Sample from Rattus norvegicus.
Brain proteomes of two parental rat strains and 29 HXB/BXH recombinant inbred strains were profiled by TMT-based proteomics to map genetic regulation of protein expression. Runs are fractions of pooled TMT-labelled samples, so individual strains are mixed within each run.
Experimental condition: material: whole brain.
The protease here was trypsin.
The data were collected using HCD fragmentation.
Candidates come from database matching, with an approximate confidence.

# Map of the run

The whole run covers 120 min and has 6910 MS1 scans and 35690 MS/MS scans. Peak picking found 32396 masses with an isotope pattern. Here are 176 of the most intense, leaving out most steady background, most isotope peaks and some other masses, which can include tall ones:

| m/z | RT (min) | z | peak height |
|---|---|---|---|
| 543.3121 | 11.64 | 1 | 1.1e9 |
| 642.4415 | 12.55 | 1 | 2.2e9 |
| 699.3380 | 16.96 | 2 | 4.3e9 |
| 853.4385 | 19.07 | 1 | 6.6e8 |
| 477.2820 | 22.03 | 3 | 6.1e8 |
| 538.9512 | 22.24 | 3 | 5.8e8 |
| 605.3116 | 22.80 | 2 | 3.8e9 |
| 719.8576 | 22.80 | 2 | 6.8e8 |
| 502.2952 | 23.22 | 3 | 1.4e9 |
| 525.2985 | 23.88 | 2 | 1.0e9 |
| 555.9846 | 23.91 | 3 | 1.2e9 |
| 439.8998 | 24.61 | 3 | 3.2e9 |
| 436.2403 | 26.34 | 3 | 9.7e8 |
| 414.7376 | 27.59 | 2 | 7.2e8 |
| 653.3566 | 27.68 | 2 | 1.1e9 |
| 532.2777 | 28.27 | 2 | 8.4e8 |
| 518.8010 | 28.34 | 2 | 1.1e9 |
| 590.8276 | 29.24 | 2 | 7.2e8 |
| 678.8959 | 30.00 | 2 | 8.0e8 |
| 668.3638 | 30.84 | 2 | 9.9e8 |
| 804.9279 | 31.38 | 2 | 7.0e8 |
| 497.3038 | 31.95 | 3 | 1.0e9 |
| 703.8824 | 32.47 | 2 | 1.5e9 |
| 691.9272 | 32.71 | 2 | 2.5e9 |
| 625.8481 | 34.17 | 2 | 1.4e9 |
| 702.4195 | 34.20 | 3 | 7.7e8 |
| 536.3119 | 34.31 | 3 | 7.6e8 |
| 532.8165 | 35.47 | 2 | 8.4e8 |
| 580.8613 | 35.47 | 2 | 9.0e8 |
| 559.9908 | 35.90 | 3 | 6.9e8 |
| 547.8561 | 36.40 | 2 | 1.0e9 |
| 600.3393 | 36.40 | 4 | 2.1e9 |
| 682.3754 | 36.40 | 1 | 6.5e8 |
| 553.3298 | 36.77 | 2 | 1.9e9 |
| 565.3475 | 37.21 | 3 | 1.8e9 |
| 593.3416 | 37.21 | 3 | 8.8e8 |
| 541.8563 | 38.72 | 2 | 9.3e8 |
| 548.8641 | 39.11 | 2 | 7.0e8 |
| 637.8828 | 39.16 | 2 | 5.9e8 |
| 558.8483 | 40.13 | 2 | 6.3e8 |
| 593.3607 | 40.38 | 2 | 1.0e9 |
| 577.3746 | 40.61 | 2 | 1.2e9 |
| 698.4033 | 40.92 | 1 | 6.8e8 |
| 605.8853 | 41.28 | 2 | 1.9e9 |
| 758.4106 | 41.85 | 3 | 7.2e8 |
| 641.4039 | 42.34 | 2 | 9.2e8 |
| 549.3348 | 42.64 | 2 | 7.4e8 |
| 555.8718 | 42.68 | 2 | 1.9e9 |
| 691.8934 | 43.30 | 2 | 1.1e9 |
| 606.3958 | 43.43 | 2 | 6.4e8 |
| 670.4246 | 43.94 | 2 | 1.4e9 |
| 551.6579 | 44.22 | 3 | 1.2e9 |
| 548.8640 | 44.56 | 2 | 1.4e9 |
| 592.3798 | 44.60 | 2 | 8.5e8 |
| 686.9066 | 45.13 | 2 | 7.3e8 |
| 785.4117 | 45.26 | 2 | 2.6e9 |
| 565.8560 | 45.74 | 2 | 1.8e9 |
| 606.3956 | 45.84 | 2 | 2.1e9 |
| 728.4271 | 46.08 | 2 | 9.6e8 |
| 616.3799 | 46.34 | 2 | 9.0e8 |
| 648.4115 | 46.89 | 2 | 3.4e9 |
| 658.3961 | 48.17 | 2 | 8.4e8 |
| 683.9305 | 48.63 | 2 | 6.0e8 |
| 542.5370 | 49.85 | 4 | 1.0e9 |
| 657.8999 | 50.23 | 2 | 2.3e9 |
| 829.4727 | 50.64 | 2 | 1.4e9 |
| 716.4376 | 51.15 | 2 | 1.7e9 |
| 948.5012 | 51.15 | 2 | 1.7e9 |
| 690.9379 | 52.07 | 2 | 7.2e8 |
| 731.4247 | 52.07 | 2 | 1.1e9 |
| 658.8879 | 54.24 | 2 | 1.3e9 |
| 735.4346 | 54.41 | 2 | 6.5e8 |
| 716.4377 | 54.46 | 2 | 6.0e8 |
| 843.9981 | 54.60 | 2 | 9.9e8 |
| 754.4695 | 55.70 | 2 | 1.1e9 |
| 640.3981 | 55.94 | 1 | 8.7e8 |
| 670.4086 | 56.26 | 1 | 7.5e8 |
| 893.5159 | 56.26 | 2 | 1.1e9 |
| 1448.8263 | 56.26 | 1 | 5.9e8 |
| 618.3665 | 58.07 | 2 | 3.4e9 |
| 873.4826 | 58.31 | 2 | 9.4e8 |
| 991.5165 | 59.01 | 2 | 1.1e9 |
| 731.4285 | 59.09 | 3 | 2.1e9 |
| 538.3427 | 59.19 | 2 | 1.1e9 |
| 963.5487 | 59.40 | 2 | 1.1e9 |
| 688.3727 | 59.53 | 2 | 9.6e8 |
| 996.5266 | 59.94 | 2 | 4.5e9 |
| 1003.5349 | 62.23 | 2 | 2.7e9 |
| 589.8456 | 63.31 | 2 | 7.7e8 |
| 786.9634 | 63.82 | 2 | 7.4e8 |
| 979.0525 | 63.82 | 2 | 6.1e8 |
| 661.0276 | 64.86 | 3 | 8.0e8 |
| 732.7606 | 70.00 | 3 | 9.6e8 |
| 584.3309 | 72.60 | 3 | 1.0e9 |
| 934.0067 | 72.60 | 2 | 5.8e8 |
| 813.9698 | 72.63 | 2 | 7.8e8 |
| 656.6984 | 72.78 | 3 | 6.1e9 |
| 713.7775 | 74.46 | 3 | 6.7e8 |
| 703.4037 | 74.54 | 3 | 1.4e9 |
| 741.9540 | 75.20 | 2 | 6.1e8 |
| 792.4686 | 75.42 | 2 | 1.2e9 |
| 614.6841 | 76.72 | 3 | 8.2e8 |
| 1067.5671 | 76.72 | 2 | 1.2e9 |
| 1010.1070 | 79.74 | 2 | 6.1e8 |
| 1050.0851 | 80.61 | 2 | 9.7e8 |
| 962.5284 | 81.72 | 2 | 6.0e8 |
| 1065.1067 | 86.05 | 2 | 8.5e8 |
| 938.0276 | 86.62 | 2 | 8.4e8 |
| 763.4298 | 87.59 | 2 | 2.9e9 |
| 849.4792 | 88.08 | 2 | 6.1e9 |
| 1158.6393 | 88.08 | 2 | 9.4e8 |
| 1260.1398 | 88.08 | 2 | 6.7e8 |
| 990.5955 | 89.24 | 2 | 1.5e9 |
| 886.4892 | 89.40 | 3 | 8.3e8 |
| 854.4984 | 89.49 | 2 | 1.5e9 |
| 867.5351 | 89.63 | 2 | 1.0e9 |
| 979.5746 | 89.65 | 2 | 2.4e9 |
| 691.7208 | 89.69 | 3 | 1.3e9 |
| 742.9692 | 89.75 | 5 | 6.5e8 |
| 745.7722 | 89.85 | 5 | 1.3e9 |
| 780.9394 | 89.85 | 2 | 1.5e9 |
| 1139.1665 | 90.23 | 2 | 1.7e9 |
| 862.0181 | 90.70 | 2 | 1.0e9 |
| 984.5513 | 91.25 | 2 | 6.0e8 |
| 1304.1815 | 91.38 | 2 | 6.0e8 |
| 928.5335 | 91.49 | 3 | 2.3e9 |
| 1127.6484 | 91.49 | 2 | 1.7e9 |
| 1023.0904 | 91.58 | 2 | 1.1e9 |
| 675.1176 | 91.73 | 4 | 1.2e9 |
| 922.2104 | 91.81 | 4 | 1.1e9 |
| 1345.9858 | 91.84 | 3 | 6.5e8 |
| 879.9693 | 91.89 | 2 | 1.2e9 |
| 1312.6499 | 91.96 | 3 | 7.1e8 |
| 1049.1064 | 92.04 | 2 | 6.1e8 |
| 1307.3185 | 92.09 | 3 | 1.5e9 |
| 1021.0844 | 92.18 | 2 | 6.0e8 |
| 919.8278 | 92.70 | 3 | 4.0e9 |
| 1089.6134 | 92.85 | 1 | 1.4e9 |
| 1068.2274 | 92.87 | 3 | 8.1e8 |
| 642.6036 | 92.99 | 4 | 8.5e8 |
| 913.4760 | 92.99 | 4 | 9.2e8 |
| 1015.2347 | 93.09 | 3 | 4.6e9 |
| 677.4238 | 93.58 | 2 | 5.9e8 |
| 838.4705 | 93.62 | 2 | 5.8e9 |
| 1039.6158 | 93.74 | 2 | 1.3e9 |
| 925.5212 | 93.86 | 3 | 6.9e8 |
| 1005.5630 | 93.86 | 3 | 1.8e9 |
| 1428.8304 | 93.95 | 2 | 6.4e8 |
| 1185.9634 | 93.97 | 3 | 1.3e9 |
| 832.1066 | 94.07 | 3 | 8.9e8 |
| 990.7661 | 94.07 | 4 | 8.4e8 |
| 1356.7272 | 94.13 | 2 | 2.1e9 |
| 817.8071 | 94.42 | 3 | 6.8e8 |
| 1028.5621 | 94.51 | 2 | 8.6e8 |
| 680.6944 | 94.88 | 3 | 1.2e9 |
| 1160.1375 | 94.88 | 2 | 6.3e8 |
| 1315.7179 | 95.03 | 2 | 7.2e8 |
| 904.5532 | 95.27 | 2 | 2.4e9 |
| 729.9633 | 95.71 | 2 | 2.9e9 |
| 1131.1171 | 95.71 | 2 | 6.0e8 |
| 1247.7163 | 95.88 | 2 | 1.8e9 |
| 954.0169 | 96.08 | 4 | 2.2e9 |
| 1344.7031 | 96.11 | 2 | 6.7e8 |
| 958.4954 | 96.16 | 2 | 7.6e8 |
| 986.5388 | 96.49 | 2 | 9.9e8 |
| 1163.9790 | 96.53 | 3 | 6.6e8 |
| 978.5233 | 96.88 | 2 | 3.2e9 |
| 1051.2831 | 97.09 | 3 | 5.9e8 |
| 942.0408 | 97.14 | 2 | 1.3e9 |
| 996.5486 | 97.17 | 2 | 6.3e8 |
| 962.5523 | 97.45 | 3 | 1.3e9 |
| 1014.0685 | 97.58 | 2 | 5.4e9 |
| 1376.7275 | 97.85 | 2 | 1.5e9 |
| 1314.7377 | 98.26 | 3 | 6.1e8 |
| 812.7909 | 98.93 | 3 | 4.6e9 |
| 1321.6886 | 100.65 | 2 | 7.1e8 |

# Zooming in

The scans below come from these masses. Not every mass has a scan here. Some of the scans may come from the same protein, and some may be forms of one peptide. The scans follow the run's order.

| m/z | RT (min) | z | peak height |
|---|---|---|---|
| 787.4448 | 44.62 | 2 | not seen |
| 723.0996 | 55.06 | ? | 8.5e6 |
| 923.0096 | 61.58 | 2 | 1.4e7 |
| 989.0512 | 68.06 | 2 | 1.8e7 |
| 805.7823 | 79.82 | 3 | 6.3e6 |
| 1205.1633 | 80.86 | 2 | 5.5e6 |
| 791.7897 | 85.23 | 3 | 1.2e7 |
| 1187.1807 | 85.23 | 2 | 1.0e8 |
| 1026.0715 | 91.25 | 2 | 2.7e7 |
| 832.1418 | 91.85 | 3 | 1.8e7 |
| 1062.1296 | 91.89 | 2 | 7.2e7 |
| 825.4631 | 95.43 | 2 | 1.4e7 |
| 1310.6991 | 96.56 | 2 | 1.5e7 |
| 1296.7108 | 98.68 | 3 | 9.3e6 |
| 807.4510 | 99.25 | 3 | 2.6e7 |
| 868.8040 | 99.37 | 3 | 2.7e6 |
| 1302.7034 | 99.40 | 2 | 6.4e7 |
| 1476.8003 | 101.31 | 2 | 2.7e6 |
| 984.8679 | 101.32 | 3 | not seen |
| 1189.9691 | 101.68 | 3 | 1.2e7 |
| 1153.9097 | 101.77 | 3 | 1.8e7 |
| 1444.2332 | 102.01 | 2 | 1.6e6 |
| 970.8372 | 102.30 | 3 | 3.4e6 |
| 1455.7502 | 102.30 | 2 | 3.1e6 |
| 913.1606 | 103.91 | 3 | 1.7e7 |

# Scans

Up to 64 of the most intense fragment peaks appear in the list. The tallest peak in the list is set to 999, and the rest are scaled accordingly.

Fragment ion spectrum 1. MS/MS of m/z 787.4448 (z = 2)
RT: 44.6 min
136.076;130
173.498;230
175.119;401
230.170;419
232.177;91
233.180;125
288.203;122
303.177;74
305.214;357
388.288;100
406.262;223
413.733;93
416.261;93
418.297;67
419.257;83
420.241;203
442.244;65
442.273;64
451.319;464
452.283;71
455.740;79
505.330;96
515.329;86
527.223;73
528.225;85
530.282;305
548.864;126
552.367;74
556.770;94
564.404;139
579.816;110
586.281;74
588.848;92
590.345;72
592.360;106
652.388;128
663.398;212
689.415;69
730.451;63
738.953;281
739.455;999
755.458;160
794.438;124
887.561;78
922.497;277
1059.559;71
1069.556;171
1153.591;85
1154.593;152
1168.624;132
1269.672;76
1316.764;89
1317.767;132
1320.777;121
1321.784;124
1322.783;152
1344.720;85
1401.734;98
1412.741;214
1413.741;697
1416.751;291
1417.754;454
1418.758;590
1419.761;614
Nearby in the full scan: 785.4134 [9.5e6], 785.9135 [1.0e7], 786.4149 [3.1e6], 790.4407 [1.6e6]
Ion assignments: 175.119 = y(1), 303.177 = y(2), 305.214 = whole tag, 406.262 = b(1), 416.261 = y(3), 505.330 = b(2), 515.329 = y(4), 530.282 = b(7)^2, 579.816 = b(8)^2, 592.360 = b(3), 652.388 = y(5), 663.398 = b(4), 794.438 = b(5), 922.497 = b(6), 1059.559 = b(7), 1069.556 = y(9), 1168.624 = y(10)
Best candidate: [TMTpro]-TVSAMQHVLQR
Probability correct: 99%

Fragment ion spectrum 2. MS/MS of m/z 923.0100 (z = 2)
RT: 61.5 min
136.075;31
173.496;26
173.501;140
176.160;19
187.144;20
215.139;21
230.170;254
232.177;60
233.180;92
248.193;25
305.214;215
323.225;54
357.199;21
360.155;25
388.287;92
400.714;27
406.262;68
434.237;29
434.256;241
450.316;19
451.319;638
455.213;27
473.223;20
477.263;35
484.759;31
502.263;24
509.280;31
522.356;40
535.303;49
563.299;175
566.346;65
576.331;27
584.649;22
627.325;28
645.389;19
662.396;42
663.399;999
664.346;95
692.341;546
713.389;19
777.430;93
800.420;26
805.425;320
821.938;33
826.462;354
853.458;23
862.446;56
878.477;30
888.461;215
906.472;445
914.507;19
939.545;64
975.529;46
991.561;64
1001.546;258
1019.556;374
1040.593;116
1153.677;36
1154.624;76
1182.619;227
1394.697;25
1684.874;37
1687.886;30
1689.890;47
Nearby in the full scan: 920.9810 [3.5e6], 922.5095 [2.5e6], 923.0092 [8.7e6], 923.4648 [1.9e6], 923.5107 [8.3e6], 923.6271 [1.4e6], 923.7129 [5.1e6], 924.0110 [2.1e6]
Ion assignments: 136.075 = imm(Y), 187.144 = internal IT-CO, 215.139 = internal IT, 305.214 = whole tag, 406.262 = a(1), 434.256 = b(1), 451.319 = y(1), 473.223 = internal EEIT, 535.303 = a(2), 563.299 = b(2), 566.346 = y(2), 645.389 = y(3)-H2O, 663.399 = y(3), 664.346 = a(3), 692.341 = b(3), 777.430 = a(4), 805.425 = b(4), 826.462 = y(4), 878.477 = a(5), 888.461 = b(5)-H2O, 906.472 = b(5), 939.545 = y(5), 991.561 = a(6), 1001.546 = b(6)-H2O, 1019.556 = b(6), 1040.593 = y(6), 1153.677 = y(7), 1154.624 = a(7), 1182.619 = b(7), 1394.697 = b(9)
Best candidate: [TMTpro]-EEEITLYPDK[TMTpro]
Probability correct: 99%

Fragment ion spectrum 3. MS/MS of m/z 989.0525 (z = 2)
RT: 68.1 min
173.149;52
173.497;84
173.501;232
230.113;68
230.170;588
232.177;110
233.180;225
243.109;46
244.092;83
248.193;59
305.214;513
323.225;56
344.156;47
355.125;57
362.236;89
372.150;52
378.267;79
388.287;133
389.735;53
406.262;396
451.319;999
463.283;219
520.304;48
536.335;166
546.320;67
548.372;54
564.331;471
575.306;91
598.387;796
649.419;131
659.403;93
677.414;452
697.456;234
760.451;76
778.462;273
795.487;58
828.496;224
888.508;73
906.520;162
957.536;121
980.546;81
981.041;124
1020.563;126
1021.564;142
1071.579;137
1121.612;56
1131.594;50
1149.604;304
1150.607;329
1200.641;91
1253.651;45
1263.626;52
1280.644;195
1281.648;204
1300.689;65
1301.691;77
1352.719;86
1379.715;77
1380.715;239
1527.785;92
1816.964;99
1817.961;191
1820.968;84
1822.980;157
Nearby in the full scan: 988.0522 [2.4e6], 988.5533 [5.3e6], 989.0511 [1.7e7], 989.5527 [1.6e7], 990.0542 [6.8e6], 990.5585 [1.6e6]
Ion assignments: 230.113 = internal TQ, 243.109 = internal QN, 244.092 = internal NE, 305.214 = whole tag, 344.156 = internal TQN, 372.150 = internal QNE, 378.267 = a(1), 406.262 = b(1), 451.319 = y(1), 463.283 = b(2), 536.335 = a(3), 546.320 = b(3)-H2O, 564.331 = b(3), 598.387 = y(2), 649.419 = a(4), 659.403 = b(4)-H2O, 677.414 = b(4), 697.456 = y(3), 760.451 = b(5)-H2O, 778.462 = b(5), 828.496 = y(4), 888.508 = b(6)-H2O, 906.520 = b(6), 957.536 = y(5), 980.546 = precursor-NH3^2, 981.041 = precursor-NH3^2+i, 1020.563 = b(7), 1021.564 = b(7)+i, 1071.579 = y(6), 1121.612 = a(8), 1131.594 = b(8)-H2O, 1149.604 = b(8), 1150.607 = b(8)+i, 1263.626 = b(9)-NH3, 1280.644 = b(9), 1281.648 = b(9)+i, 1300.689 = y(8), 1301.691 = y(8)+i, 1379.715 = b(10)
Best candidate: [TMTpro]-TGTLTQNEMVFK[TMTpro]
Probability correct: 99%

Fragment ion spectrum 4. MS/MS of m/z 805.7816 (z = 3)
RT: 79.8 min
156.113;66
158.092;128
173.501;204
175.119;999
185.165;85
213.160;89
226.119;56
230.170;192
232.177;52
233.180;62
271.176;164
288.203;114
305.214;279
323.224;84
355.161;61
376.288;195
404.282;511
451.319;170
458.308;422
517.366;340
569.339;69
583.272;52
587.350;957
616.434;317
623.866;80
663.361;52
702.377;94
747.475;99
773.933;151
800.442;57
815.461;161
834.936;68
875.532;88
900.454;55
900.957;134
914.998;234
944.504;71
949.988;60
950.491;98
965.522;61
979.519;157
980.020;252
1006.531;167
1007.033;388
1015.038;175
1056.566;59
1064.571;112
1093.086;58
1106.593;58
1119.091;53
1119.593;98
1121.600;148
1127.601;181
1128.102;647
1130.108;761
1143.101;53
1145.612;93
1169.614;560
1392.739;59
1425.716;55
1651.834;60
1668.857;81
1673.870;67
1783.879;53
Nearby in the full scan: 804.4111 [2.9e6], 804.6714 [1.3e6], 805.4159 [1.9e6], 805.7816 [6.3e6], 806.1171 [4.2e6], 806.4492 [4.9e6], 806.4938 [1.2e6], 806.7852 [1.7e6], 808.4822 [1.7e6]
Ion assignments: 158.092 = y(1)-NH3, 175.119 = y(1), 185.165 = internal LV-CO, 213.160 = internal LV, 226.119 = internal PQ, 271.176 = y(2)-NH3, 288.203 = y(2), 305.214 = whole tag, 355.161 = internal PQE, 376.288 = a(1), 404.282 = b(1), 458.308 = y(4), 517.366 = b(2), 569.339 = y(5)-H2O, 583.272 = internal PQELD, 587.350 = y(5), 616.434 = b(3), 623.866 = b(9)^2, 663.361 = y(11)^2, 702.377 = y(6), 747.475 = b(4), 815.461 = y(7), 834.936 = y(15)^2, 875.532 = b(6), 900.454 = y(16)^2, 914.998 = b(14)^2, 944.504 = y(8), 949.988 = y(17)^2, 950.491 = y(17)^2+i, 979.519 = b(15)^2, 980.020 = b(15)^2+i, 1006.531 = y(18)^2, 1007.033 = y(18)^2+i, 1015.038 = b(16)^2, 1064.571 = b(17)^2, 1169.614 = y(10), 1651.834 = y(15)-NH3, 1668.857 = y(15)
Best candidate: [TMTpro]-VLVMGATNRPQELDEAVLR
Probability correct: 99%

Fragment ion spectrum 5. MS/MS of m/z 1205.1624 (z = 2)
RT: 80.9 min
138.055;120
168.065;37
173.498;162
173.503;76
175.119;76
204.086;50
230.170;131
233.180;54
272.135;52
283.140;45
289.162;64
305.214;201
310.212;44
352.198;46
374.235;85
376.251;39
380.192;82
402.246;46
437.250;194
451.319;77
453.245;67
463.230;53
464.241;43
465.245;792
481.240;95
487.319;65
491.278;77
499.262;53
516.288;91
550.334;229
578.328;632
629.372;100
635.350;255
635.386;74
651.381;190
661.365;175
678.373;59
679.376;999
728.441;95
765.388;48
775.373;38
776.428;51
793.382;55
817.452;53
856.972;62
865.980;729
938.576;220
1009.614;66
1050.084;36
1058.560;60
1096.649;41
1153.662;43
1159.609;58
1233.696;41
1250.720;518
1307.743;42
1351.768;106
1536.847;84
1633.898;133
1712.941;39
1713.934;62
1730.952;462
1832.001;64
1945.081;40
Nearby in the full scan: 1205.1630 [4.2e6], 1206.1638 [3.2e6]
Ion assignments: 175.119 = y(1), 272.135 = y(2)-NH3, 283.140 = internal PGQ, 289.162 = y(2), 305.214 = whole tag, 310.212 = internal PIV, 380.192 = internal PPGQ, 402.246 = y(3), 437.250 = a(1), 465.245 = b(1), 481.240 = internal PPGQT, 499.262 = y(4)-NH3, 516.288 = y(4), 550.334 = a(2), 578.328 = b(2), 629.372 = y(5), 651.381 = a(3), 661.365 = b(3)-H2O, 679.376 = b(3), 728.441 = y(6), 776.428 = b(4), 817.452 = y(16)^2, 856.972 = y(17)-H2O^2, 865.980 = y(17)^2, 938.576 = y(8), 1009.614 = y(9), 1058.560 = b(7), 1096.649 = y(10), 1153.662 = y(11), 1159.609 = b(8), 1233.696 = y(12)-NH3, 1250.720 = y(12), 1351.768 = y(13), 1536.847 = y(15), 1633.898 = y(16), 1712.941 = y(17)-H2O, 1713.934 = y(17)-NH3, 1730.952 = y(17), 1832.001 = y(18), 1945.081 = y(19)
Best candidate: [TMTpro]-C[Carbamidomethyl]LTPPGQTPGSAPIVININR
Probability correct: 99%

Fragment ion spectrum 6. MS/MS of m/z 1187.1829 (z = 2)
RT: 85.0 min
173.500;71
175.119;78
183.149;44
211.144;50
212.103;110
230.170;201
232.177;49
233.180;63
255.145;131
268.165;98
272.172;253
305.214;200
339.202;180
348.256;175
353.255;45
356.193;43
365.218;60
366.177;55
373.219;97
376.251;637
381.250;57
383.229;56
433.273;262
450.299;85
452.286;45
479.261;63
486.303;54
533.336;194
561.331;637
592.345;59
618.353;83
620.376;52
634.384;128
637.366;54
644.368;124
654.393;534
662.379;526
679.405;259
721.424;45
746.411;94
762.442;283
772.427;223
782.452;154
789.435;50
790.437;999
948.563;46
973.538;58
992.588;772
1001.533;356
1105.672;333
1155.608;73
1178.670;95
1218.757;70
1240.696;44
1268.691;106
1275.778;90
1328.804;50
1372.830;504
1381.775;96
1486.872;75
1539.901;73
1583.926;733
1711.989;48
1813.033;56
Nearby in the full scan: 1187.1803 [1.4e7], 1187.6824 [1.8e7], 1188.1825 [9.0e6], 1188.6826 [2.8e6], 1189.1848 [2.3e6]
Ion assignments: 175.119 = y(1), 183.149 = internal LP-CO, 211.144 = internal LP, 212.103 = internal PN, 255.145 = y(2)-NH3, 268.165 = internal PGI, 272.172 = y(2), 305.214 = whole tag, 339.202 = internal PIQ, 348.256 = a(1), 356.193 = y(3)-NH3, 366.177 = internal PNPG, 373.219 = y(3), 376.251 = b(1), 381.250 = internal PGIL, 383.229 = internal PALT, 433.273 = b(2), 452.286 = internal LPIQ, 479.261 = internal PNPGI, 486.303 = y(4), 533.336 = a(3), 561.331 = b(3), 592.345 = internal PNPGIL, 620.376 = internal PIQPAL, 634.384 = a(4), 637.366 = y(6)-NH3, 644.368 = b(4)-H2O, 654.393 = y(6), 662.379 = b(4), 762.442 = a(5), 772.427 = b(5)-H2O, 782.452 = y(7), 790.437 = b(5), 973.538 = a(7), 992.588 = y(9), 1001.533 = b(7), 1105.672 = y(10), 1155.608 = b(9), 1178.670 = precursor-NH3^2, 1218.757 = y(11), 1240.696 = a(10), 1268.691 = b(10), 1275.778 = y(12), 1372.830 = y(13), 1381.775 = b(11), 1486.872 = y(14), 1583.926 = y(15), 1711.989 = y(16), 1813.033 = y(17)
Best candidate: [TMTpro]-AGQTQPNPGILPIQPALTPR
Probability correct: 99%

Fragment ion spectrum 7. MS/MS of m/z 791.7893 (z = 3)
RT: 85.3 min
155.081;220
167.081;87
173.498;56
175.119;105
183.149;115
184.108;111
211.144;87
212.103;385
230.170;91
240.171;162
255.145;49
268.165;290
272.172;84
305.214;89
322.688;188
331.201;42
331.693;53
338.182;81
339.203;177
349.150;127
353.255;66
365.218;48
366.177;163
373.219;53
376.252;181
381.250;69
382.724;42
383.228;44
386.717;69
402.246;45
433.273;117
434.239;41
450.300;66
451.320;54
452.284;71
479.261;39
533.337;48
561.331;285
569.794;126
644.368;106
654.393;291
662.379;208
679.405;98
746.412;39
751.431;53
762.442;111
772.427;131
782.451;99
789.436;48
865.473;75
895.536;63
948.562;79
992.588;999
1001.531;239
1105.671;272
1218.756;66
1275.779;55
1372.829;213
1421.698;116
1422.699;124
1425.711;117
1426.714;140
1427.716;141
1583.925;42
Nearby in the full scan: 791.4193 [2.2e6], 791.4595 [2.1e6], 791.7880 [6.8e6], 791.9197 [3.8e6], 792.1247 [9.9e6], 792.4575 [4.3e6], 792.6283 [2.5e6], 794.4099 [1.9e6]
Same neutral mass as scan 6, at another charge and at about the same time. The peaks in common include scan 6's y(6), y(7), y(9), y(10), y(11), y(12), y(13) and y(15).
Ion assignments: 155.081 = internal PG, 175.119 = y(1), 183.149 = internal LP-CO, 184.108 = internal PN-CO, 211.144 = internal LP, 212.103 = internal PN, 255.145 = y(2)-NH3, 268.165 = internal PGI, 272.172 = y(2), 305.214 = whole tag, 339.203 = internal PIQ, 366.177 = internal PNPG, 373.219 = y(3), 376.252 = b(1), 381.250 = internal PGIL, 382.724 = y(7)-H2O^2, 383.228 = internal PALT, 433.273 = b(2), 452.284 = internal LPIQ, 479.261 = internal PNPGI, 533.337 = a(3), 561.331 = b(3), 644.368 = b(4)-H2O, 654.393 = y(6), 662.379 = b(4), 772.427 = b(5)-H2O, 782.451 = y(7), 895.536 = y(8), 992.588 = y(9), 1001.531 = b(7), 1105.671 = y(10), 1218.756 = y(11), 1275.779 = y(12), 1372.829 = y(13), 1583.925 = y(15)
Best candidate: [TMTpro]-AGQTQPNPGILPIQPALTPR
Probability correct: 99%

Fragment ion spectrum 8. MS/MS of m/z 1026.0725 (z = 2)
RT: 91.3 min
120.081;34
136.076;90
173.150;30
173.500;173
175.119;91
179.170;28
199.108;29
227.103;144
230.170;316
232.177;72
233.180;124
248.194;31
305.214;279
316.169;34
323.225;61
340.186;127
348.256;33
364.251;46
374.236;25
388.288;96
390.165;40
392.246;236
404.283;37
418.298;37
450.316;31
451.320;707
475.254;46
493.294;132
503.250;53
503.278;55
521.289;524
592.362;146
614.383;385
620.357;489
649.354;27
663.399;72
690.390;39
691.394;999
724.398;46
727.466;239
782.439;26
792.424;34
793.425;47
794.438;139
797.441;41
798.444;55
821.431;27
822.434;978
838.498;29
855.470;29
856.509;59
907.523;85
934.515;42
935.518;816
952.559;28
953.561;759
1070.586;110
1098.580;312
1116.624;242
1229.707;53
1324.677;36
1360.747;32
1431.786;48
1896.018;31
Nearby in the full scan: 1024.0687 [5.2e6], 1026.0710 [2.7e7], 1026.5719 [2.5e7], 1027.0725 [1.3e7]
Ion assignments: 136.076 = imm(Y), 199.108 = internal PE-CO, 227.103 = internal PE, 305.214 = whole tag, 316.169 = internal AML, 340.186 = internal PEL, 364.251 = a(1), 390.165 = internal YPE, 392.246 = b(1), 451.320 = y(1), 493.294 = a(2), 503.250 = internal LYPE, 503.278 = b(2)-H2O, 521.289 = b(2), 592.362 = a(3), 614.383 = y(2), 620.357 = b(3), 663.399 = a(4), 691.394 = b(4), 727.466 = y(3), 794.438 = a(5), 822.434 = b(5), 838.498 = y(4)-H2O, 856.509 = y(4), 907.523 = a(6), 935.518 = b(6), 953.561 = y(5), 1070.586 = a(7), 1098.580 = b(7), 1116.624 = y(6), 1229.707 = y(7), 1324.677 = b(9), 1360.747 = y(8), 1431.786 = y(9)
Best candidate: [TMTpro]-SEVAMLYPELYK[TMTpro]
Probability correct: 99%

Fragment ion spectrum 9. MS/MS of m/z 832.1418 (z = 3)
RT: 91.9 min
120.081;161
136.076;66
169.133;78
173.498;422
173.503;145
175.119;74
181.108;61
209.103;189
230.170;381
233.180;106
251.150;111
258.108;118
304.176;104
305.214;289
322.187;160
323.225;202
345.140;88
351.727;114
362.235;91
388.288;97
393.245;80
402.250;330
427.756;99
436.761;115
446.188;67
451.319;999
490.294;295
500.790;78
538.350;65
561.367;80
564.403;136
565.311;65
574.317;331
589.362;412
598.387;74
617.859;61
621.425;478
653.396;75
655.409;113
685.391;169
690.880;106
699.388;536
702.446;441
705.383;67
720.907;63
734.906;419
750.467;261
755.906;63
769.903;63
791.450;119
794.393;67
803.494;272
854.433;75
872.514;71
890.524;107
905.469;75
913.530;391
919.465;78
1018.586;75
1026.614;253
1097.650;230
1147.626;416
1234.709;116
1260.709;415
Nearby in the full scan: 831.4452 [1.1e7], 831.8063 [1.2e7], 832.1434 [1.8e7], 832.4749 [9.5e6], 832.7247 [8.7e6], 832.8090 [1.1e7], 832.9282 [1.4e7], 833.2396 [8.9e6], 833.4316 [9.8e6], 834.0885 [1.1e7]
Ion assignments: 136.076 = imm(Y), 181.108 = internal HA-CO, 209.103 = internal HA, 251.150 = internal LH, 258.108 = internal QE, 305.214 = whole tag, 322.187 = internal LHA, 345.140 = internal SQE, 362.235 = b(1), 446.188 = internal TSQE, 451.319 = y(1), 490.294 = b(2), 561.367 = a(3), 564.403 = y(2), 589.362 = b(3), 617.859 = y(8)^2, 621.425 = y(3), 690.880 = b(10)-NH3^2, 699.388 = b(10)^2, 702.446 = b(4), 734.906 = b(11)^2, 750.467 = y(4), 791.450 = b(12)^2, 803.494 = b(5), 872.514 = b(6)-H2O, 890.524 = b(6), 913.530 = y(5), 1018.586 = b(7), 1026.614 = y(6), 1097.650 = y(7), 1147.626 = b(8), 1234.709 = y(8), 1260.709 = b(9)
Best candidate: [TMTpro]-GQVLTSQELHALYEGLK[TMTpro]
Probability correct: 99%

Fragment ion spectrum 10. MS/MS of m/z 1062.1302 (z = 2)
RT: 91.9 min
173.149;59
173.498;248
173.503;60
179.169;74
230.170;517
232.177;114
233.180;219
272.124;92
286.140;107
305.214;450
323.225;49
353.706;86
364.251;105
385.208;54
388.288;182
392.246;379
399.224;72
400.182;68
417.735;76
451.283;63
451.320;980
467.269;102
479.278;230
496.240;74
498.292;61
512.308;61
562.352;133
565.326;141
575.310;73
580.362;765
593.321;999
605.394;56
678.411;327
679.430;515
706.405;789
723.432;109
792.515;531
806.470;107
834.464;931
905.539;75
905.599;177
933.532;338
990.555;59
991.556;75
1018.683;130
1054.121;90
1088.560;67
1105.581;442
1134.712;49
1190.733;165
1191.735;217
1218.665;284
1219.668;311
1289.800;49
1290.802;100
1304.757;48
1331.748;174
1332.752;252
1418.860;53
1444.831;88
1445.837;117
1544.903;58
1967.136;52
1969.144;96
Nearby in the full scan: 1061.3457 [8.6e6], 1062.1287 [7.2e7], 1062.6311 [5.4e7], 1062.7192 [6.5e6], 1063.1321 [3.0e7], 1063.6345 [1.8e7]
Ion assignments: 272.124 = internal VGD, 286.140 = internal GDL, 305.214 = whole tag, 364.251 = a(1), 385.208 = internal VGDL, 392.246 = b(1), 399.224 = internal GDLI, 400.182 = internal QVGD, 451.283 = a(2), 451.320 = y(1), 479.278 = b(2), 562.352 = y(2)-H2O, 565.326 = a(3), 575.310 = b(3)-H2O, 580.362 = y(2), 593.321 = b(3), 678.411 = a(4), 679.430 = y(3), 706.405 = b(4), 792.515 = y(4), 806.470 = a(5), 834.464 = b(5), 905.539 = a(6), 905.599 = y(5), 933.532 = b(6), 990.555 = b(7), 1018.683 = y(6), 1088.560 = b(8)-NH3, 1105.581 = b(8), 1190.733 = y(8), 1191.735 = y(8)+i, 1218.665 = b(9), 1219.668 = b(9)+i, 1289.800 = y(9), 1331.748 = b(10), 1332.752 = b(10)+i, 1444.831 = b(11), 1445.837 = b(11)+i
Best candidate: [TMTpro]-SSNIQVGDLILVEK[TMTpro]
Probability correct: 99%

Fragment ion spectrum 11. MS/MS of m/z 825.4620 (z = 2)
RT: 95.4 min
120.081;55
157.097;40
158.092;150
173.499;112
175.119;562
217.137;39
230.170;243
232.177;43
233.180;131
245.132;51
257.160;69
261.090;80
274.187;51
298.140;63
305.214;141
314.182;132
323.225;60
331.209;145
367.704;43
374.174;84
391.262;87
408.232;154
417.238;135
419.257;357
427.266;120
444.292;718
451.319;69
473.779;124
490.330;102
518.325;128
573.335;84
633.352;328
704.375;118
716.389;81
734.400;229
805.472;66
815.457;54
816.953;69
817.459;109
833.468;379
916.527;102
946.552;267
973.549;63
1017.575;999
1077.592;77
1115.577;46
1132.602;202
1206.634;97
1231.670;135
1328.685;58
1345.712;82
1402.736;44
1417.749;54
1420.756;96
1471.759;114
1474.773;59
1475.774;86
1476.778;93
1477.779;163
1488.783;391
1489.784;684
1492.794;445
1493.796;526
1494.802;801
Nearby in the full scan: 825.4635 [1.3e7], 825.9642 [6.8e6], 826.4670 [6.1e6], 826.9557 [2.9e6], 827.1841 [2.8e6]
Ion assignments: 157.097 = internal GV, 158.092 = y(1)-NH3, 175.119 = y(1), 217.137 = internal LM-CO, 245.132 = internal LM, 257.160 = y(2)-NH3, 261.090 = internal ME, 274.187 = y(2), 305.214 = whole tag, 314.182 = y(3)-NH3, 331.209 = y(3), 374.174 = internal LME, 391.262 = a(1), 419.257 = b(1), 427.266 = y(4)-NH3, 444.292 = y(4), 490.330 = a(2), 518.325 = b(2), 573.335 = y(5), 633.352 = b(3), 704.375 = y(6), 716.389 = b(4)-H2O, 734.400 = b(4), 805.472 = a(5), 815.457 = b(5)-H2O, 816.953 = precursor-NH3^2, 817.459 = y(7), 833.468 = b(5), 916.527 = y(8), 946.552 = b(6), 1017.575 = y(9), 1077.592 = b(7), 1115.577 = y(10)-NH3, 1132.602 = y(10), 1206.634 = b(8), 1231.670 = y(11)
Best candidate: [TMTpro]-NVDTVLMELGVR
Probability correct: 99%

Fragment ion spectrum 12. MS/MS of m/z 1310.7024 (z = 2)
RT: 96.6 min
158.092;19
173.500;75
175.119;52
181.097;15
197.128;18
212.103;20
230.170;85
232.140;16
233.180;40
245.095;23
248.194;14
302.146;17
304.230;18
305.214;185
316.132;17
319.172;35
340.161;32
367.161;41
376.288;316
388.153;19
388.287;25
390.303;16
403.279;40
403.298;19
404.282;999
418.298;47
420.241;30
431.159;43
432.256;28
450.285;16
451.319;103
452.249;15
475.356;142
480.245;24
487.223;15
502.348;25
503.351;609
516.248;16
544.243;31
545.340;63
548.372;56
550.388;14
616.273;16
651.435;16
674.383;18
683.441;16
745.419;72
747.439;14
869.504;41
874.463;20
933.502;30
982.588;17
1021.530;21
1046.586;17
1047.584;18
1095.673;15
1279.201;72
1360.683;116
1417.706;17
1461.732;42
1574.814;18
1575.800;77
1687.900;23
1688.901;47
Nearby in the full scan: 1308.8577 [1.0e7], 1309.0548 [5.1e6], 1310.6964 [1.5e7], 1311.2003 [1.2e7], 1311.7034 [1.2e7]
Ion assignments: 158.092 = y(1)-NH3, 175.119 = y(1), 197.128 = internal VP, 212.103 = internal PN, 232.140 = y(2), 245.095 = internal PM[Oxidation], 302.146 = y(3)-NH3, 305.214 = whole tag, 316.132 = internal PM[Oxidation]A, 319.172 = y(3), 340.161 = internal PNQ, 376.288 = a(1), 404.282 = b(1), 431.159 = internal PM[Oxidation]AD, 432.256 = y(4), 475.356 = a(2), 503.351 = b(2), 544.243 = internal PM[Oxidation]ADI, 545.340 = y(5), 616.273 = internal PNQFE, 674.383 = y(6), 683.441 = b(4)-CH4SO, 745.419 = y(7), 747.439 = b(4), 869.504 = b(6)-CH4SO, 874.463 = y(8), 933.502 = b(6), 982.588 = b(7)-CH4SO, 1021.530 = y(9), 1046.586 = b(7), 1047.584 = b(7)+i, 1095.673 = b(8)-CH4SO, 1360.683 = y(12), 1461.732 = y(13), 1574.814 = y(14), 1687.900 = y(15)
Best candidate: [TMTpro]-VVPM[Oxidation]ADIITPNQFEAELLSGR
Probability correct: 99%

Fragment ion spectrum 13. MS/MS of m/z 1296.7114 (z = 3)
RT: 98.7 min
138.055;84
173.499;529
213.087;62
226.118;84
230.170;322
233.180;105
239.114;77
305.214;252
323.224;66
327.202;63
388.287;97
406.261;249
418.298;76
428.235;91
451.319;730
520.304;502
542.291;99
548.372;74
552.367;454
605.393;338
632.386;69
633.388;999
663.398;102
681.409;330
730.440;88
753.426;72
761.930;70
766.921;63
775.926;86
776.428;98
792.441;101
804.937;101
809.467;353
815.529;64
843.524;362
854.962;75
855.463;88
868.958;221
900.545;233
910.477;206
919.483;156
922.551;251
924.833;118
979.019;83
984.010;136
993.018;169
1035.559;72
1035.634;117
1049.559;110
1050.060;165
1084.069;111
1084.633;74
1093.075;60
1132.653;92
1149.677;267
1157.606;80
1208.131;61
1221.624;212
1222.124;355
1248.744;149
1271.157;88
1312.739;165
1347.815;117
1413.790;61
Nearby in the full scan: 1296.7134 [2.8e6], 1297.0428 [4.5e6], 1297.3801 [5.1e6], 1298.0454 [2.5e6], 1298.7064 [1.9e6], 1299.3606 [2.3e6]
Ion assignments: 239.114 = internal TH, 305.214 = whole tag, 327.202 = internal VNL, 406.261 = b(1), 451.319 = y(1), 520.304 = b(2), 552.367 = y(2), 605.393 = a(3), 633.388 = b(3), 663.398 = y(3)-H2O, 681.409 = y(3), 730.440 = b(4), 766.921 = b(12)-H2O^2, 775.926 = b(12)^2, 776.428 = b(12)^2+i, 792.441 = y(4)-NH3, 809.467 = y(4), 815.529 = a(5), 843.524 = b(5), 868.958 = b(14)^2, 900.545 = b(6), 910.477 = b(15)-H2O^2, 919.483 = b(15)^2, 922.551 = y(5), 984.010 = b(16)-H2O^2, 993.018 = b(16)^2, 1035.634 = y(6), 1049.559 = b(17)^2, 1050.060 = b(17)^2+i, 1084.069 = b(18)-H2O^2, 1084.633 = b(8), 1093.075 = b(18)^2, 1132.653 = y(7)-NH3, 1149.677 = y(7), 1221.624 = b(20)^2, 1222.124 = b(20)^2+i, 1248.744 = y(8), 1271.157 = b(21)^2, 1312.739 = b(10), 1347.815 = y(9), 1413.790 = b(11)
Best candidate: [TMTpro]-TNLPLGPSIDTHGETFLSQEVVVNLLQETK[TMTpro]
Probability correct: 99%

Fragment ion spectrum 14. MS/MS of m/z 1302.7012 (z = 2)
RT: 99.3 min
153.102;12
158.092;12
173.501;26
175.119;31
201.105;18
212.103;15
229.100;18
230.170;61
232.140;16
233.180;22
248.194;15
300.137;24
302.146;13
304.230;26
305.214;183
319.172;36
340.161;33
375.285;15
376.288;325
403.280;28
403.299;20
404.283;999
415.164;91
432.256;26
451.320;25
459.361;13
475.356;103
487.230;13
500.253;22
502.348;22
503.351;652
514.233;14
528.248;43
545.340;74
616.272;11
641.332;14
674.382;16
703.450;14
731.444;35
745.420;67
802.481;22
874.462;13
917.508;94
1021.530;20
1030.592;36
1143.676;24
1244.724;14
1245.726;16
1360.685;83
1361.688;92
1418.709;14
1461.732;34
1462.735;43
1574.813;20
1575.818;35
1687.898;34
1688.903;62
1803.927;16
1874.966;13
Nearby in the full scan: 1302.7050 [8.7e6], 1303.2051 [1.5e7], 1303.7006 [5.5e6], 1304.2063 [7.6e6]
Relative to scan 12, this peptide measures about 16.00 Da lighter. Recurring here: that scan's y(6), y(7), y(8), y(9), y(12), y(13), y(14) and y(15). Moved by the same mass: that scan's b(4) to 731.444, b(6) to 917.508, b(7) to 1030.592.
Ion assignments: 158.092 = y(1)-NH3, 175.119 = y(1), 201.105 = internal PM-CO, 212.103 = internal PN, 229.100 = internal PM, 232.140 = y(2), 300.137 = internal PMA, 302.146 = y(3)-NH3, 305.214 = whole tag, 319.172 = y(3), 340.161 = internal PNQ, 376.288 = a(1), 404.283 = b(1), 415.164 = internal PMAD, 432.256 = y(4), 475.356 = a(2), 487.230 = internal PNQF, 503.351 = b(2), 528.248 = internal PMADI, 545.340 = y(5), 616.272 = internal PNQFE, 641.332 = internal PMADII, 674.382 = y(6), 703.450 = a(4), 731.444 = b(4), 745.420 = y(7), 802.481 = b(5), 874.462 = y(8), 917.508 = b(6), 1021.530 = y(9), 1030.592 = b(7), 1143.676 = b(8), 1244.724 = b(9), 1245.726 = b(9)+i, 1360.685 = y(12), 1361.688 = y(12)+i, 1461.732 = y(13), 1462.735 = y(13)+i, 1574.813 = y(14), 1575.818 = y(14)+i, 1687.898 = y(15), 1688.903 = y(15)+i
Best candidate: [TMTpro]-VVPMADIITPNQFEAELLSGR
Probability correct: 99%

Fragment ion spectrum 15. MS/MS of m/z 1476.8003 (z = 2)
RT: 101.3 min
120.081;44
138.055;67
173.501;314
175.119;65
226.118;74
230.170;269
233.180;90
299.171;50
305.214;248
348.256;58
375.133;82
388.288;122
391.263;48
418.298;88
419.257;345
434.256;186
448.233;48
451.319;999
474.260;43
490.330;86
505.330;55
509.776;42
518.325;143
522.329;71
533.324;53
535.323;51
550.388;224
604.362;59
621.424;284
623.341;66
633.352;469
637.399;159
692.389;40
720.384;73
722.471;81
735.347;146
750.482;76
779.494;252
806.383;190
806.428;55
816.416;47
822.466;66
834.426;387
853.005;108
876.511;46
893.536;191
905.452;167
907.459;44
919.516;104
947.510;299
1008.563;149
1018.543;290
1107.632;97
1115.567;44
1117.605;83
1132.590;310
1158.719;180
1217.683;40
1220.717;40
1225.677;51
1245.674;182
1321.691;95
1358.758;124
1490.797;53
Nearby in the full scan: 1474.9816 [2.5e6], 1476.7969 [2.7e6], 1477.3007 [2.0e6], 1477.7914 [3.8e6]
Ion assignments: 299.171 = internal NLA, 305.214 = whole tag, 375.133 = internal MNE, 391.263 = a(1), 419.257 = b(1), 451.319 = y(1), 490.330 = a(2), 518.325 = b(2), 550.388 = y(2), 621.424 = y(3), 633.352 = b(3), 692.389 = a(4), 720.384 = b(4), 722.471 = y(4), 779.494 = y(5), 806.428 = a(5), 816.416 = b(5)-H2O, 834.426 = b(5), 876.511 = y(6)-NH3, 893.536 = y(6), 919.516 = a(6), 947.510 = b(6), 1008.563 = y(7), 1018.543 = b(7), 1107.632 = y(8), 1115.567 = b(8)-NH3, 1132.590 = b(8), 1217.683 = a(9), 1220.717 = y(9), 1245.674 = b(9), 1358.758 = b(10)
Best candidate: [TMTpro]-NVDSNLANLIMNEIVDNGTAVK[TMTpro]
Probability correct: 99%

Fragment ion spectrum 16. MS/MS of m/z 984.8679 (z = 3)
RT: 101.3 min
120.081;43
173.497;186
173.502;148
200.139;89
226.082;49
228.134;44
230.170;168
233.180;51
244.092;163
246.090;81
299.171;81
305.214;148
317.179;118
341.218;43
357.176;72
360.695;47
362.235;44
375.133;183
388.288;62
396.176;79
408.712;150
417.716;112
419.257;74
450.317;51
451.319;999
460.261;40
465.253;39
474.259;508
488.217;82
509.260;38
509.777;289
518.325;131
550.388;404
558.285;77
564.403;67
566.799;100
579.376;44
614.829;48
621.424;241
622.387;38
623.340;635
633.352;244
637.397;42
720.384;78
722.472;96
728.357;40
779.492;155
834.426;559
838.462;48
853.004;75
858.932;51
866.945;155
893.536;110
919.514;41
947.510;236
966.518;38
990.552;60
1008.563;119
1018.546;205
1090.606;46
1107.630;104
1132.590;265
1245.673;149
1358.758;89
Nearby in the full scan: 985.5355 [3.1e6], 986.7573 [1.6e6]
Same neutral mass as scan 15, at another charge and at about the same time. The peaks in common include that scan's y(1), y(2), y(3), y(4), y(5), y(6), y(7) and y(8).
Ion assignments: 200.139 = internal NL-CO, 226.082 = internal NE-H2O, 228.134 = internal NL, 244.092 = internal NE, 246.090 = internal MN, 299.171 = internal NLA, 305.214 = whole tag, 341.218 = internal NLI, 357.176 = internal NEI, 375.133 = internal MNE, 419.257 = b(1), 451.319 = y(1), 488.217 = internal IMNE, 518.325 = b(2), 550.388 = y(2), 621.424 = y(3), 633.352 = b(3), 720.384 = b(4), 722.472 = y(4), 779.492 = y(5), 834.426 = b(5), 893.536 = y(6), 919.514 = a(6), 947.510 = b(6), 990.552 = y(7)-H2O, 1008.563 = y(7), 1018.546 = b(7), 1090.606 = y(8)-NH3, 1107.630 = y(8), 1132.590 = b(8), 1245.673 = b(9), 1358.758 = b(10)
Best candidate: [TMTpro]-NVDSNLANLIMNEIVDNGTAVK[TMTpro]
Probability correct: 99%

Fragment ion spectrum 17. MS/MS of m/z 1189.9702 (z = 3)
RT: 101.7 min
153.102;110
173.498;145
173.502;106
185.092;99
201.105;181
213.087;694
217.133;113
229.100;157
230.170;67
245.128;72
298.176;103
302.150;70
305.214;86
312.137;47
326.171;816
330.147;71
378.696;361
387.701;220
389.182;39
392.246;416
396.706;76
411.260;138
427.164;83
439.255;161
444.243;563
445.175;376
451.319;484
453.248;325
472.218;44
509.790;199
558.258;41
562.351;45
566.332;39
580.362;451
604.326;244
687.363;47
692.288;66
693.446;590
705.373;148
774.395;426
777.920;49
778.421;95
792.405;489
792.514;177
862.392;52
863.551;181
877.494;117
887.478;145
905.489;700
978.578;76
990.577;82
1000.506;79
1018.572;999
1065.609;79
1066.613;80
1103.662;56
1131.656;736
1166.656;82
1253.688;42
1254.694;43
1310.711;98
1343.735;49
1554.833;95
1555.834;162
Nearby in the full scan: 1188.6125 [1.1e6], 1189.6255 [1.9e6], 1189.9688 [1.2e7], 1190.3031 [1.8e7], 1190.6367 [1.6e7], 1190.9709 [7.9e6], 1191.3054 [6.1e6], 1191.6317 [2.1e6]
Ion assignments: 185.092 = internal PD-CO, 201.105 = internal PM-CO, 213.087 = internal PD, 217.133 = internal PF-CO, 229.100 = internal PM, 245.128 = internal PF, 302.150 = internal PFG, 305.214 = whole tag, 312.137 = internal PMT-H2O, 326.171 = internal LPD, 330.147 = internal PMT, 389.182 = internal PFGS, 392.246 = b(1), 439.255 = internal LLPD, 445.175 = internal PMTD, 451.319 = y(1), 562.351 = y(2)-H2O, 580.362 = y(2), 604.326 = b(3), 687.363 = b(4)-H2O, 693.446 = y(3), 705.373 = b(4), 774.395 = b(5)-H2O, 777.920 = y(12)^2, 792.405 = b(5), 792.514 = y(4), 863.551 = y(5), 877.494 = a(6), 887.478 = b(6)-H2O, 905.489 = b(6), 978.578 = y(6), 990.577 = a(7), 1018.572 = b(7), 1065.609 = y(7), 1066.613 = y(7)+i, 1103.662 = a(8), 1131.656 = b(8), 1166.656 = y(8), 1253.688 = y(9), 1254.694 = y(9)+i, 1310.711 = y(10), 1343.735 = b(10), 1554.833 = y(12), 1555.834 = y(12)+i
Best candidate: [TMTpro]-SPDTSLLLPDLLPMTDPFGSTSDAVIEK[TMTpro]
Probability correct: 99%

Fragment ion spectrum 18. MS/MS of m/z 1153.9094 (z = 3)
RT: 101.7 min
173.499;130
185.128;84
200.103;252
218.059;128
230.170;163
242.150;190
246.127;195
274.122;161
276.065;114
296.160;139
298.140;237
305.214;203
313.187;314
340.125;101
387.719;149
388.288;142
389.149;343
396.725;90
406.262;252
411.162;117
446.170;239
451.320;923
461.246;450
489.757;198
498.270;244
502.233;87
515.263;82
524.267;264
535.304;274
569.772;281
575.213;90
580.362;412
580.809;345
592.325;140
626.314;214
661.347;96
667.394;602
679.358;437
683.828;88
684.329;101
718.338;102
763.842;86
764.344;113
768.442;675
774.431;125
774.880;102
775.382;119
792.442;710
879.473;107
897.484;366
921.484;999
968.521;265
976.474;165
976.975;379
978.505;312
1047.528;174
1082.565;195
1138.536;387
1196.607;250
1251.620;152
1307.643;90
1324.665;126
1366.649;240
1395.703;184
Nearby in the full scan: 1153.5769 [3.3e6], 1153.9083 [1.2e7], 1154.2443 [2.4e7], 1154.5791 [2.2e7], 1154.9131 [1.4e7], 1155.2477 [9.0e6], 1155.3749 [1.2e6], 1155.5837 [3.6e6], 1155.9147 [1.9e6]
Ion assignments: 185.128 = internal AL, 200.103 = internal QA, 218.059 = internal GC[Carbamidomethyl], 242.150 = internal LQ, 246.127 = internal C[Carbamidomethyl]L-CO, 274.122 = internal C[Carbamidomethyl]L, 276.065 = internal DC[Carbamidomethyl], 305.214 = whole tag, 313.187 = internal LQA, 389.149 = internal C[Carbamidomethyl]LD, 406.262 = b(1), 446.170 = internal GC[Carbamidomethyl]LD, 451.320 = y(1), 502.233 = internal LDC[Carbamidomethyl]L, 515.263 = internal C[Carbamidomethyl]LLQ, 535.304 = b(2), 580.362 = y(2), 592.325 = b(3), 661.347 = b(4)-H2O, 667.394 = y(3), 679.358 = b(4), 768.442 = y(4), 774.431 = b(5)-H2O, 792.442 = b(5), 879.473 = y(5)-H2O, 897.484 = y(5), 921.484 = b(6), 968.521 = y(6), 978.505 = b(7), 1082.565 = y(7), 1138.536 = b(8), 1196.607 = y(8), 1251.620 = b(9), 1307.643 = y(9)-NH3, 1324.665 = y(9), 1366.649 = b(10), 1395.703 = y(10)
Best candidate: [TMTpro]-TEGSLEGC[Carbamidomethyl]LDC[Carbamidomethyl]LLQALAQNNAETSEK[TMTpro]
Probability correct: 99%

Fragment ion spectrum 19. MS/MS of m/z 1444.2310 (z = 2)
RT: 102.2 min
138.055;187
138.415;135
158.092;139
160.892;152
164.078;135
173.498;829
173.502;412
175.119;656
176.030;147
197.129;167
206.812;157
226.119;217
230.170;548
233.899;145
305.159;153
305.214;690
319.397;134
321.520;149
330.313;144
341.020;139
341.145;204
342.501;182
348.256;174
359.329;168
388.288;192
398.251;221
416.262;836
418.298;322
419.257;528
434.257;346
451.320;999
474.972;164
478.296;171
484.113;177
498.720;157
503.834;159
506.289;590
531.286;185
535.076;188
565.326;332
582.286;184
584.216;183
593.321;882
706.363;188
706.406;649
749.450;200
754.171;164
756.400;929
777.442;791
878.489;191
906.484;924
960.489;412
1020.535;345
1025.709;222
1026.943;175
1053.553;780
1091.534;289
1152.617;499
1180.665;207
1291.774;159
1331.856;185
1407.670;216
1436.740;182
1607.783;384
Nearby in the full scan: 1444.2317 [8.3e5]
Ion assignments: 158.092 = y(1)-NH3, 175.119 = y(1), 226.119 = internal PQ, 305.214 = whole tag, 341.145 = internal PQD, 398.251 = y(3)-H2O, 416.262 = y(3), 419.257 = b(1), 478.296 = a(2), 506.289 = b(2), 531.286 = y(4), 565.326 = a(3), 582.286 = internal PQDQI, 593.321 = b(3), 706.406 = b(4), 749.450 = a(5), 756.400 = y(6), 777.442 = b(5), 878.489 = a(6), 906.484 = b(6), 960.489 = y(8), 1053.553 = b(7), 1091.534 = y(9), 1152.617 = b(8), 1407.670 = y(12), 1607.783 = y(14)
Best candidate: [TMTpro]-NSSLAEFVQSLSQTMGFPQDQIR
Probability correct: 99%

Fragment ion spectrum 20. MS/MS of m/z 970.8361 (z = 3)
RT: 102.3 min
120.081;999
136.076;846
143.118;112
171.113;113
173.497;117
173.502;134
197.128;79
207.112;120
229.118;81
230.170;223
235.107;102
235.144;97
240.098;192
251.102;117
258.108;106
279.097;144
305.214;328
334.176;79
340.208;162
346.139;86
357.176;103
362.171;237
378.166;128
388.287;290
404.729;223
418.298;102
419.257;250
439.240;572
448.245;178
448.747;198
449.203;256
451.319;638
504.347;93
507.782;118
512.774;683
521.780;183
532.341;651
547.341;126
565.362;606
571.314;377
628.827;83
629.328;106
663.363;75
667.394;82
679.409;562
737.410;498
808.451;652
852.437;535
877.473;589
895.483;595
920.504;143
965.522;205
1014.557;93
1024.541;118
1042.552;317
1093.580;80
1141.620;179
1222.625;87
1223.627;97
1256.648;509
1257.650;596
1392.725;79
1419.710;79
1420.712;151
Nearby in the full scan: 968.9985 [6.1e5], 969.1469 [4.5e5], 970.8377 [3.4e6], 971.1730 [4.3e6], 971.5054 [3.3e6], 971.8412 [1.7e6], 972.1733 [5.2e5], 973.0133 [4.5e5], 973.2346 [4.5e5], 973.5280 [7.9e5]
Ion assignments: 120.081 = imm(F), 136.076 = imm(Y), 143.118 = internal VA-CO, 171.113 = internal VA, 207.112 = internal SF-CO, 229.118 = internal VE, 235.107 = internal SF, 240.098 = internal EQ-H2O, 251.102 = internal DY-CO, 258.108 = internal EQ, 279.097 = internal DY, 305.214 = whole tag, 334.176 = internal SFV, 357.176 = internal VEQ, 362.171 = internal FVD, 378.166 = internal VDY, 419.257 = b(1), 449.203 = internal SFVD, 451.319 = y(1), 504.347 = a(2), 532.341 = b(2), 565.362 = y(2), 663.363 = y(3)-NH3, 679.409 = b(3), 737.410 = y(4), 808.451 = b(4), 852.437 = y(5), 877.473 = b(5)-H2O, 895.483 = b(5), 965.522 = y(6), 1014.557 = a(6), 1024.541 = b(6)-H2O, 1042.552 = b(6), 1093.580 = y(7), 1141.620 = b(7), 1222.625 = y(8), 1223.627 = y(8)+i, 1256.648 = b(8), 1257.650 = b(8)+i, 1392.725 = y(10), 1419.710 = b(9)
Best candidate: [TMTpro]-NIFESFVDYVAVEQLDGDNK[TMTpro]
Probability correct: 99%

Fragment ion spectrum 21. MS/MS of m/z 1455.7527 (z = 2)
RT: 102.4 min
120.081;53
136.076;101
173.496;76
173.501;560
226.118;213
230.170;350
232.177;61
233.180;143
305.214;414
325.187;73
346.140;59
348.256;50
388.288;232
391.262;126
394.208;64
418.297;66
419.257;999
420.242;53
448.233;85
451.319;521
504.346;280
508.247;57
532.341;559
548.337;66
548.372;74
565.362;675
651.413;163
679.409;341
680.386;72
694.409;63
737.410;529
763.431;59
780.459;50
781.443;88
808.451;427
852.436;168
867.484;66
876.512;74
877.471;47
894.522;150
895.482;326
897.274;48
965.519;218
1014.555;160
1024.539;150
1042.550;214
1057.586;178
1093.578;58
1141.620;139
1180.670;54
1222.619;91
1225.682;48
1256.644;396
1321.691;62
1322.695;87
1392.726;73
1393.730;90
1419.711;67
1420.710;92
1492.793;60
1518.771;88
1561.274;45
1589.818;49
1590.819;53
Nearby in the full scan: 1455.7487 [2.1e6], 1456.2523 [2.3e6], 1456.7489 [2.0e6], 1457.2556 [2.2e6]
Same neutral mass as scan 20, at another charge and at about the same time. The peaks in common include that scan's y(1), y(2), y(4), y(5), y(6), y(7), y(8) and y(10).
Ion assignments: 120.081 = imm(F), 136.076 = imm(Y), 305.214 = whole tag, 391.262 = a(1), 419.257 = b(1), 451.319 = y(1), 504.346 = a(2), 532.341 = b(2), 548.337 = y(2)-NH3, 565.362 = y(2), 651.413 = a(3), 679.409 = b(3), 680.386 = y(3), 737.410 = y(4), 780.459 = a(4), 808.451 = b(4), 852.436 = y(5), 867.484 = a(5), 877.471 = b(5)-H2O, 895.482 = b(5), 965.519 = y(6), 1014.555 = a(6), 1024.539 = b(6)-H2O, 1042.550 = b(6), 1093.578 = y(7), 1141.620 = b(7), 1222.619 = y(8), 1256.644 = b(8), 1321.691 = y(9), 1322.695 = y(9)+i, 1392.726 = y(10), 1393.730 = y(10)+i, 1419.711 = b(9), 1420.710 = b(9)+i, 1518.771 = b(10), 1589.818 = b(11), 1590.819 = b(11)+i
Best candidate: [TMTpro]-NIFESFVDYVAVEQLDGDNK[TMTpro]
Probability correct: 99%

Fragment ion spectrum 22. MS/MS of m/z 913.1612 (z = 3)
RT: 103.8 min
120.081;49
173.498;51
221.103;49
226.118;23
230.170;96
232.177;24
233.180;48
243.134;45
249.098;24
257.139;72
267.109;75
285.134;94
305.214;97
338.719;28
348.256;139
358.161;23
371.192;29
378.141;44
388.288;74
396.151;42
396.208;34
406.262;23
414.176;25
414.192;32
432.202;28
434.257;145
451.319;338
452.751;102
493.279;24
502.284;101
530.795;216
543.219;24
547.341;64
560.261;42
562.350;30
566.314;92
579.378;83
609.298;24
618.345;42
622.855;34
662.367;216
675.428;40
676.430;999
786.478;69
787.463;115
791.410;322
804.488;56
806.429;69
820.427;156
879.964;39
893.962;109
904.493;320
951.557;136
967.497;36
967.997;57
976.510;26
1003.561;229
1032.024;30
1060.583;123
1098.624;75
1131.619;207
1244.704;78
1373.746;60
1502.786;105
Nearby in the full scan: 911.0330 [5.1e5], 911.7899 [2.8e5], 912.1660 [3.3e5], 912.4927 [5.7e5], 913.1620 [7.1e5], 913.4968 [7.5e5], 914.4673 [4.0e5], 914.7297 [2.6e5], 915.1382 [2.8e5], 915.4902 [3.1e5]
Ion assignments: 120.081 = imm(F), 226.118 = internal QP, 243.134 = internal EL, 249.098 = internal EH-H2O, 257.139 = internal HF-CO, 267.109 = internal EH, 285.134 = internal HF, 305.214 = whole tag, 338.719 = y(3)^2, 358.161 = internal LDE, 371.192 = internal GAIE, 378.141 = internal EEH-H2O, 396.151 = internal EEH, 406.262 = a(1), 414.176 = internal EHF, 432.202 = internal HFF, 434.257 = b(1), 451.319 = y(1), 543.219 = internal EEHF, 547.341 = b(2), 560.261 = internal HFFQ, 562.350 = y(2)-NH3, 579.378 = y(2), 618.345 = y(7)^2, 662.367 = b(3), 676.430 = y(3), 786.478 = y(4)-H2O, 787.463 = y(4)-NH3, 791.410 = b(4), 804.488 = y(4), 820.427 = b(12)^2, 893.962 = b(13)^2, 904.493 = b(5), 951.557 = y(5), 967.497 = b(14)^2, 967.997 = b(14)^2+i, 1003.561 = b(6), 1060.583 = b(7), 1098.624 = y(6), 1131.619 = b(8), 1244.704 = b(9), 1373.746 = b(10), 1502.786 = b(11)
Best candidate: [TMTpro]-ELDELVGAIEEHFFQPQK[TMTpro]
Probability correct: 99%

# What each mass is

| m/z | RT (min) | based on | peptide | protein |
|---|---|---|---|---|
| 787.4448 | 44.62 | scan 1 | [TMTpro]-TVSAMQHVLQR | Pdxk |
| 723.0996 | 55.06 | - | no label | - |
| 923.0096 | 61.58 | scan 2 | [TMTpro]-EEEITLYPDK[TMTpro] | Usp7 |
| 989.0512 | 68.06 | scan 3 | [TMTpro]-TGTLTQNEMVFK[TMTpro] | Atp9a |
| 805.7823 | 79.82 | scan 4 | [TMTpro]-VLVMGATNRPQELDEAVLR | Spast |
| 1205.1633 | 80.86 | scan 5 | [TMTpro]-C[Carbamidomethyl]LTPPGQTPGSAPIVININR | Plxna1 |
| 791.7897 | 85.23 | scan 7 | [TMTpro]-AGQTQPNPGILPIQPALTPR | Aak1 |
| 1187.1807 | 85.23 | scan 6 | [TMTpro]-AGQTQPNPGILPIQPALTPR | Aak1 |
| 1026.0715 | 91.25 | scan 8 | [TMTpro]-SEVAMLYPELYK[TMTpro] | Atp9a |
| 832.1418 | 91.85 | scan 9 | [TMTpro]-GQVLTSQELHALYEGLK[TMTpro] | Pdxk |
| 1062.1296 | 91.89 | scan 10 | [TMTpro]-SSNIQVGDLILVEK[TMTpro] | Atp9a |
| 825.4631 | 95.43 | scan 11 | [TMTpro]-NVDTVLMELGVR | Exoc5 |
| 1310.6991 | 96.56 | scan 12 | [TMTpro]-VVPM[Oxidation]ADIITPNQFEAELLSGR | Pdxk |
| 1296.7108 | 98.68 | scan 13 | [TMTpro]-TNLPLGPSIDTHGETFLSQEVVVNLLQETK[TMTpro] | Exoc5 |
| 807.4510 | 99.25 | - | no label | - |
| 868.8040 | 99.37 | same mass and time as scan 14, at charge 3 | [TMTpro]-VVPMADIITPNQFEAELLSGR | Pdxk |
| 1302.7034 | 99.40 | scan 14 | [TMTpro]-VVPMADIITPNQFEAELLSGR | Pdxk |
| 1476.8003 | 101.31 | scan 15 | [TMTpro]-NVDSNLANLIMNEIVDNGTAVK[TMTpro] | Spast |
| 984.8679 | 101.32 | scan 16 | [TMTpro]-NVDSNLANLIMNEIVDNGTAVK[TMTpro] | Spast |
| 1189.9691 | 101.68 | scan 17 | [TMTpro]-SPDTSLLLPDLLPMTDPFGSTSDAVIEK[TMTpro] | Aak1 |
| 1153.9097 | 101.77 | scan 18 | [TMTpro]-TEGSLEGC[Carbamidomethyl]LDC[Carbamidomethyl]LLQALAQNNAETSEK[TMTpro] | Rap1gds1 |
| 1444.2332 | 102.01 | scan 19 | [TMTpro]-NSSLAEFVQSLSQTMGFPQDQIR | Usp7 |
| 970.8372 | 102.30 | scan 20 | [TMTpro]-NIFESFVDYVAVEQLDGDNK[TMTpro] | Usp7 |
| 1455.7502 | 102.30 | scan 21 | [TMTpro]-NIFESFVDYVAVEQLDGDNK[TMTpro] | Usp7 |
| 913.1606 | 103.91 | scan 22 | [TMTpro]-ELDELVGAIEEHFFQPQK[TMTpro] | Pgm2 |

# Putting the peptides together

- Scans 1, 9, 12 and 14: 3 peptides of Pyridoxal kinase (Pdxk, O35331). These scans cover residues 54-70, 140-160 and 259-269 of its 312 residues.
- Scans 2, 19, 20 and 21: 3 peptides of Ubiquitin carboxyl-terminal hydrolase 7 (Usp7, Q4VSI4). These scans cover residues 360-379, 600-622 and 906-915 of its 1103 residues.
- Scans 3, 8 and 10: 3 peptides of Phospholipid-transporting ATPase (Atp9a, A0A8I6GI47). These scans cover residues 210-223, 451-462 and 958-969 of its 1105 residues.
- Scans 4, 15 and 16: 2 peptides of Spastin (Spast, B2RYN7). These scans cover residues 284-305 and 445-463 of its 581 residues.
- Scans 6, 7 and 17: 2 peptides of AP2-associated protein kinase 1 (Aak1, P0C1X8). These scans cover residues 371-390 and 798-825 of its 962 residues.
- Scans 11 and 13: 2 peptides of Exocyst complex component 5 (Exoc5, P97878). These scans cover residues 395-424 and 598-609 of its 708 residues.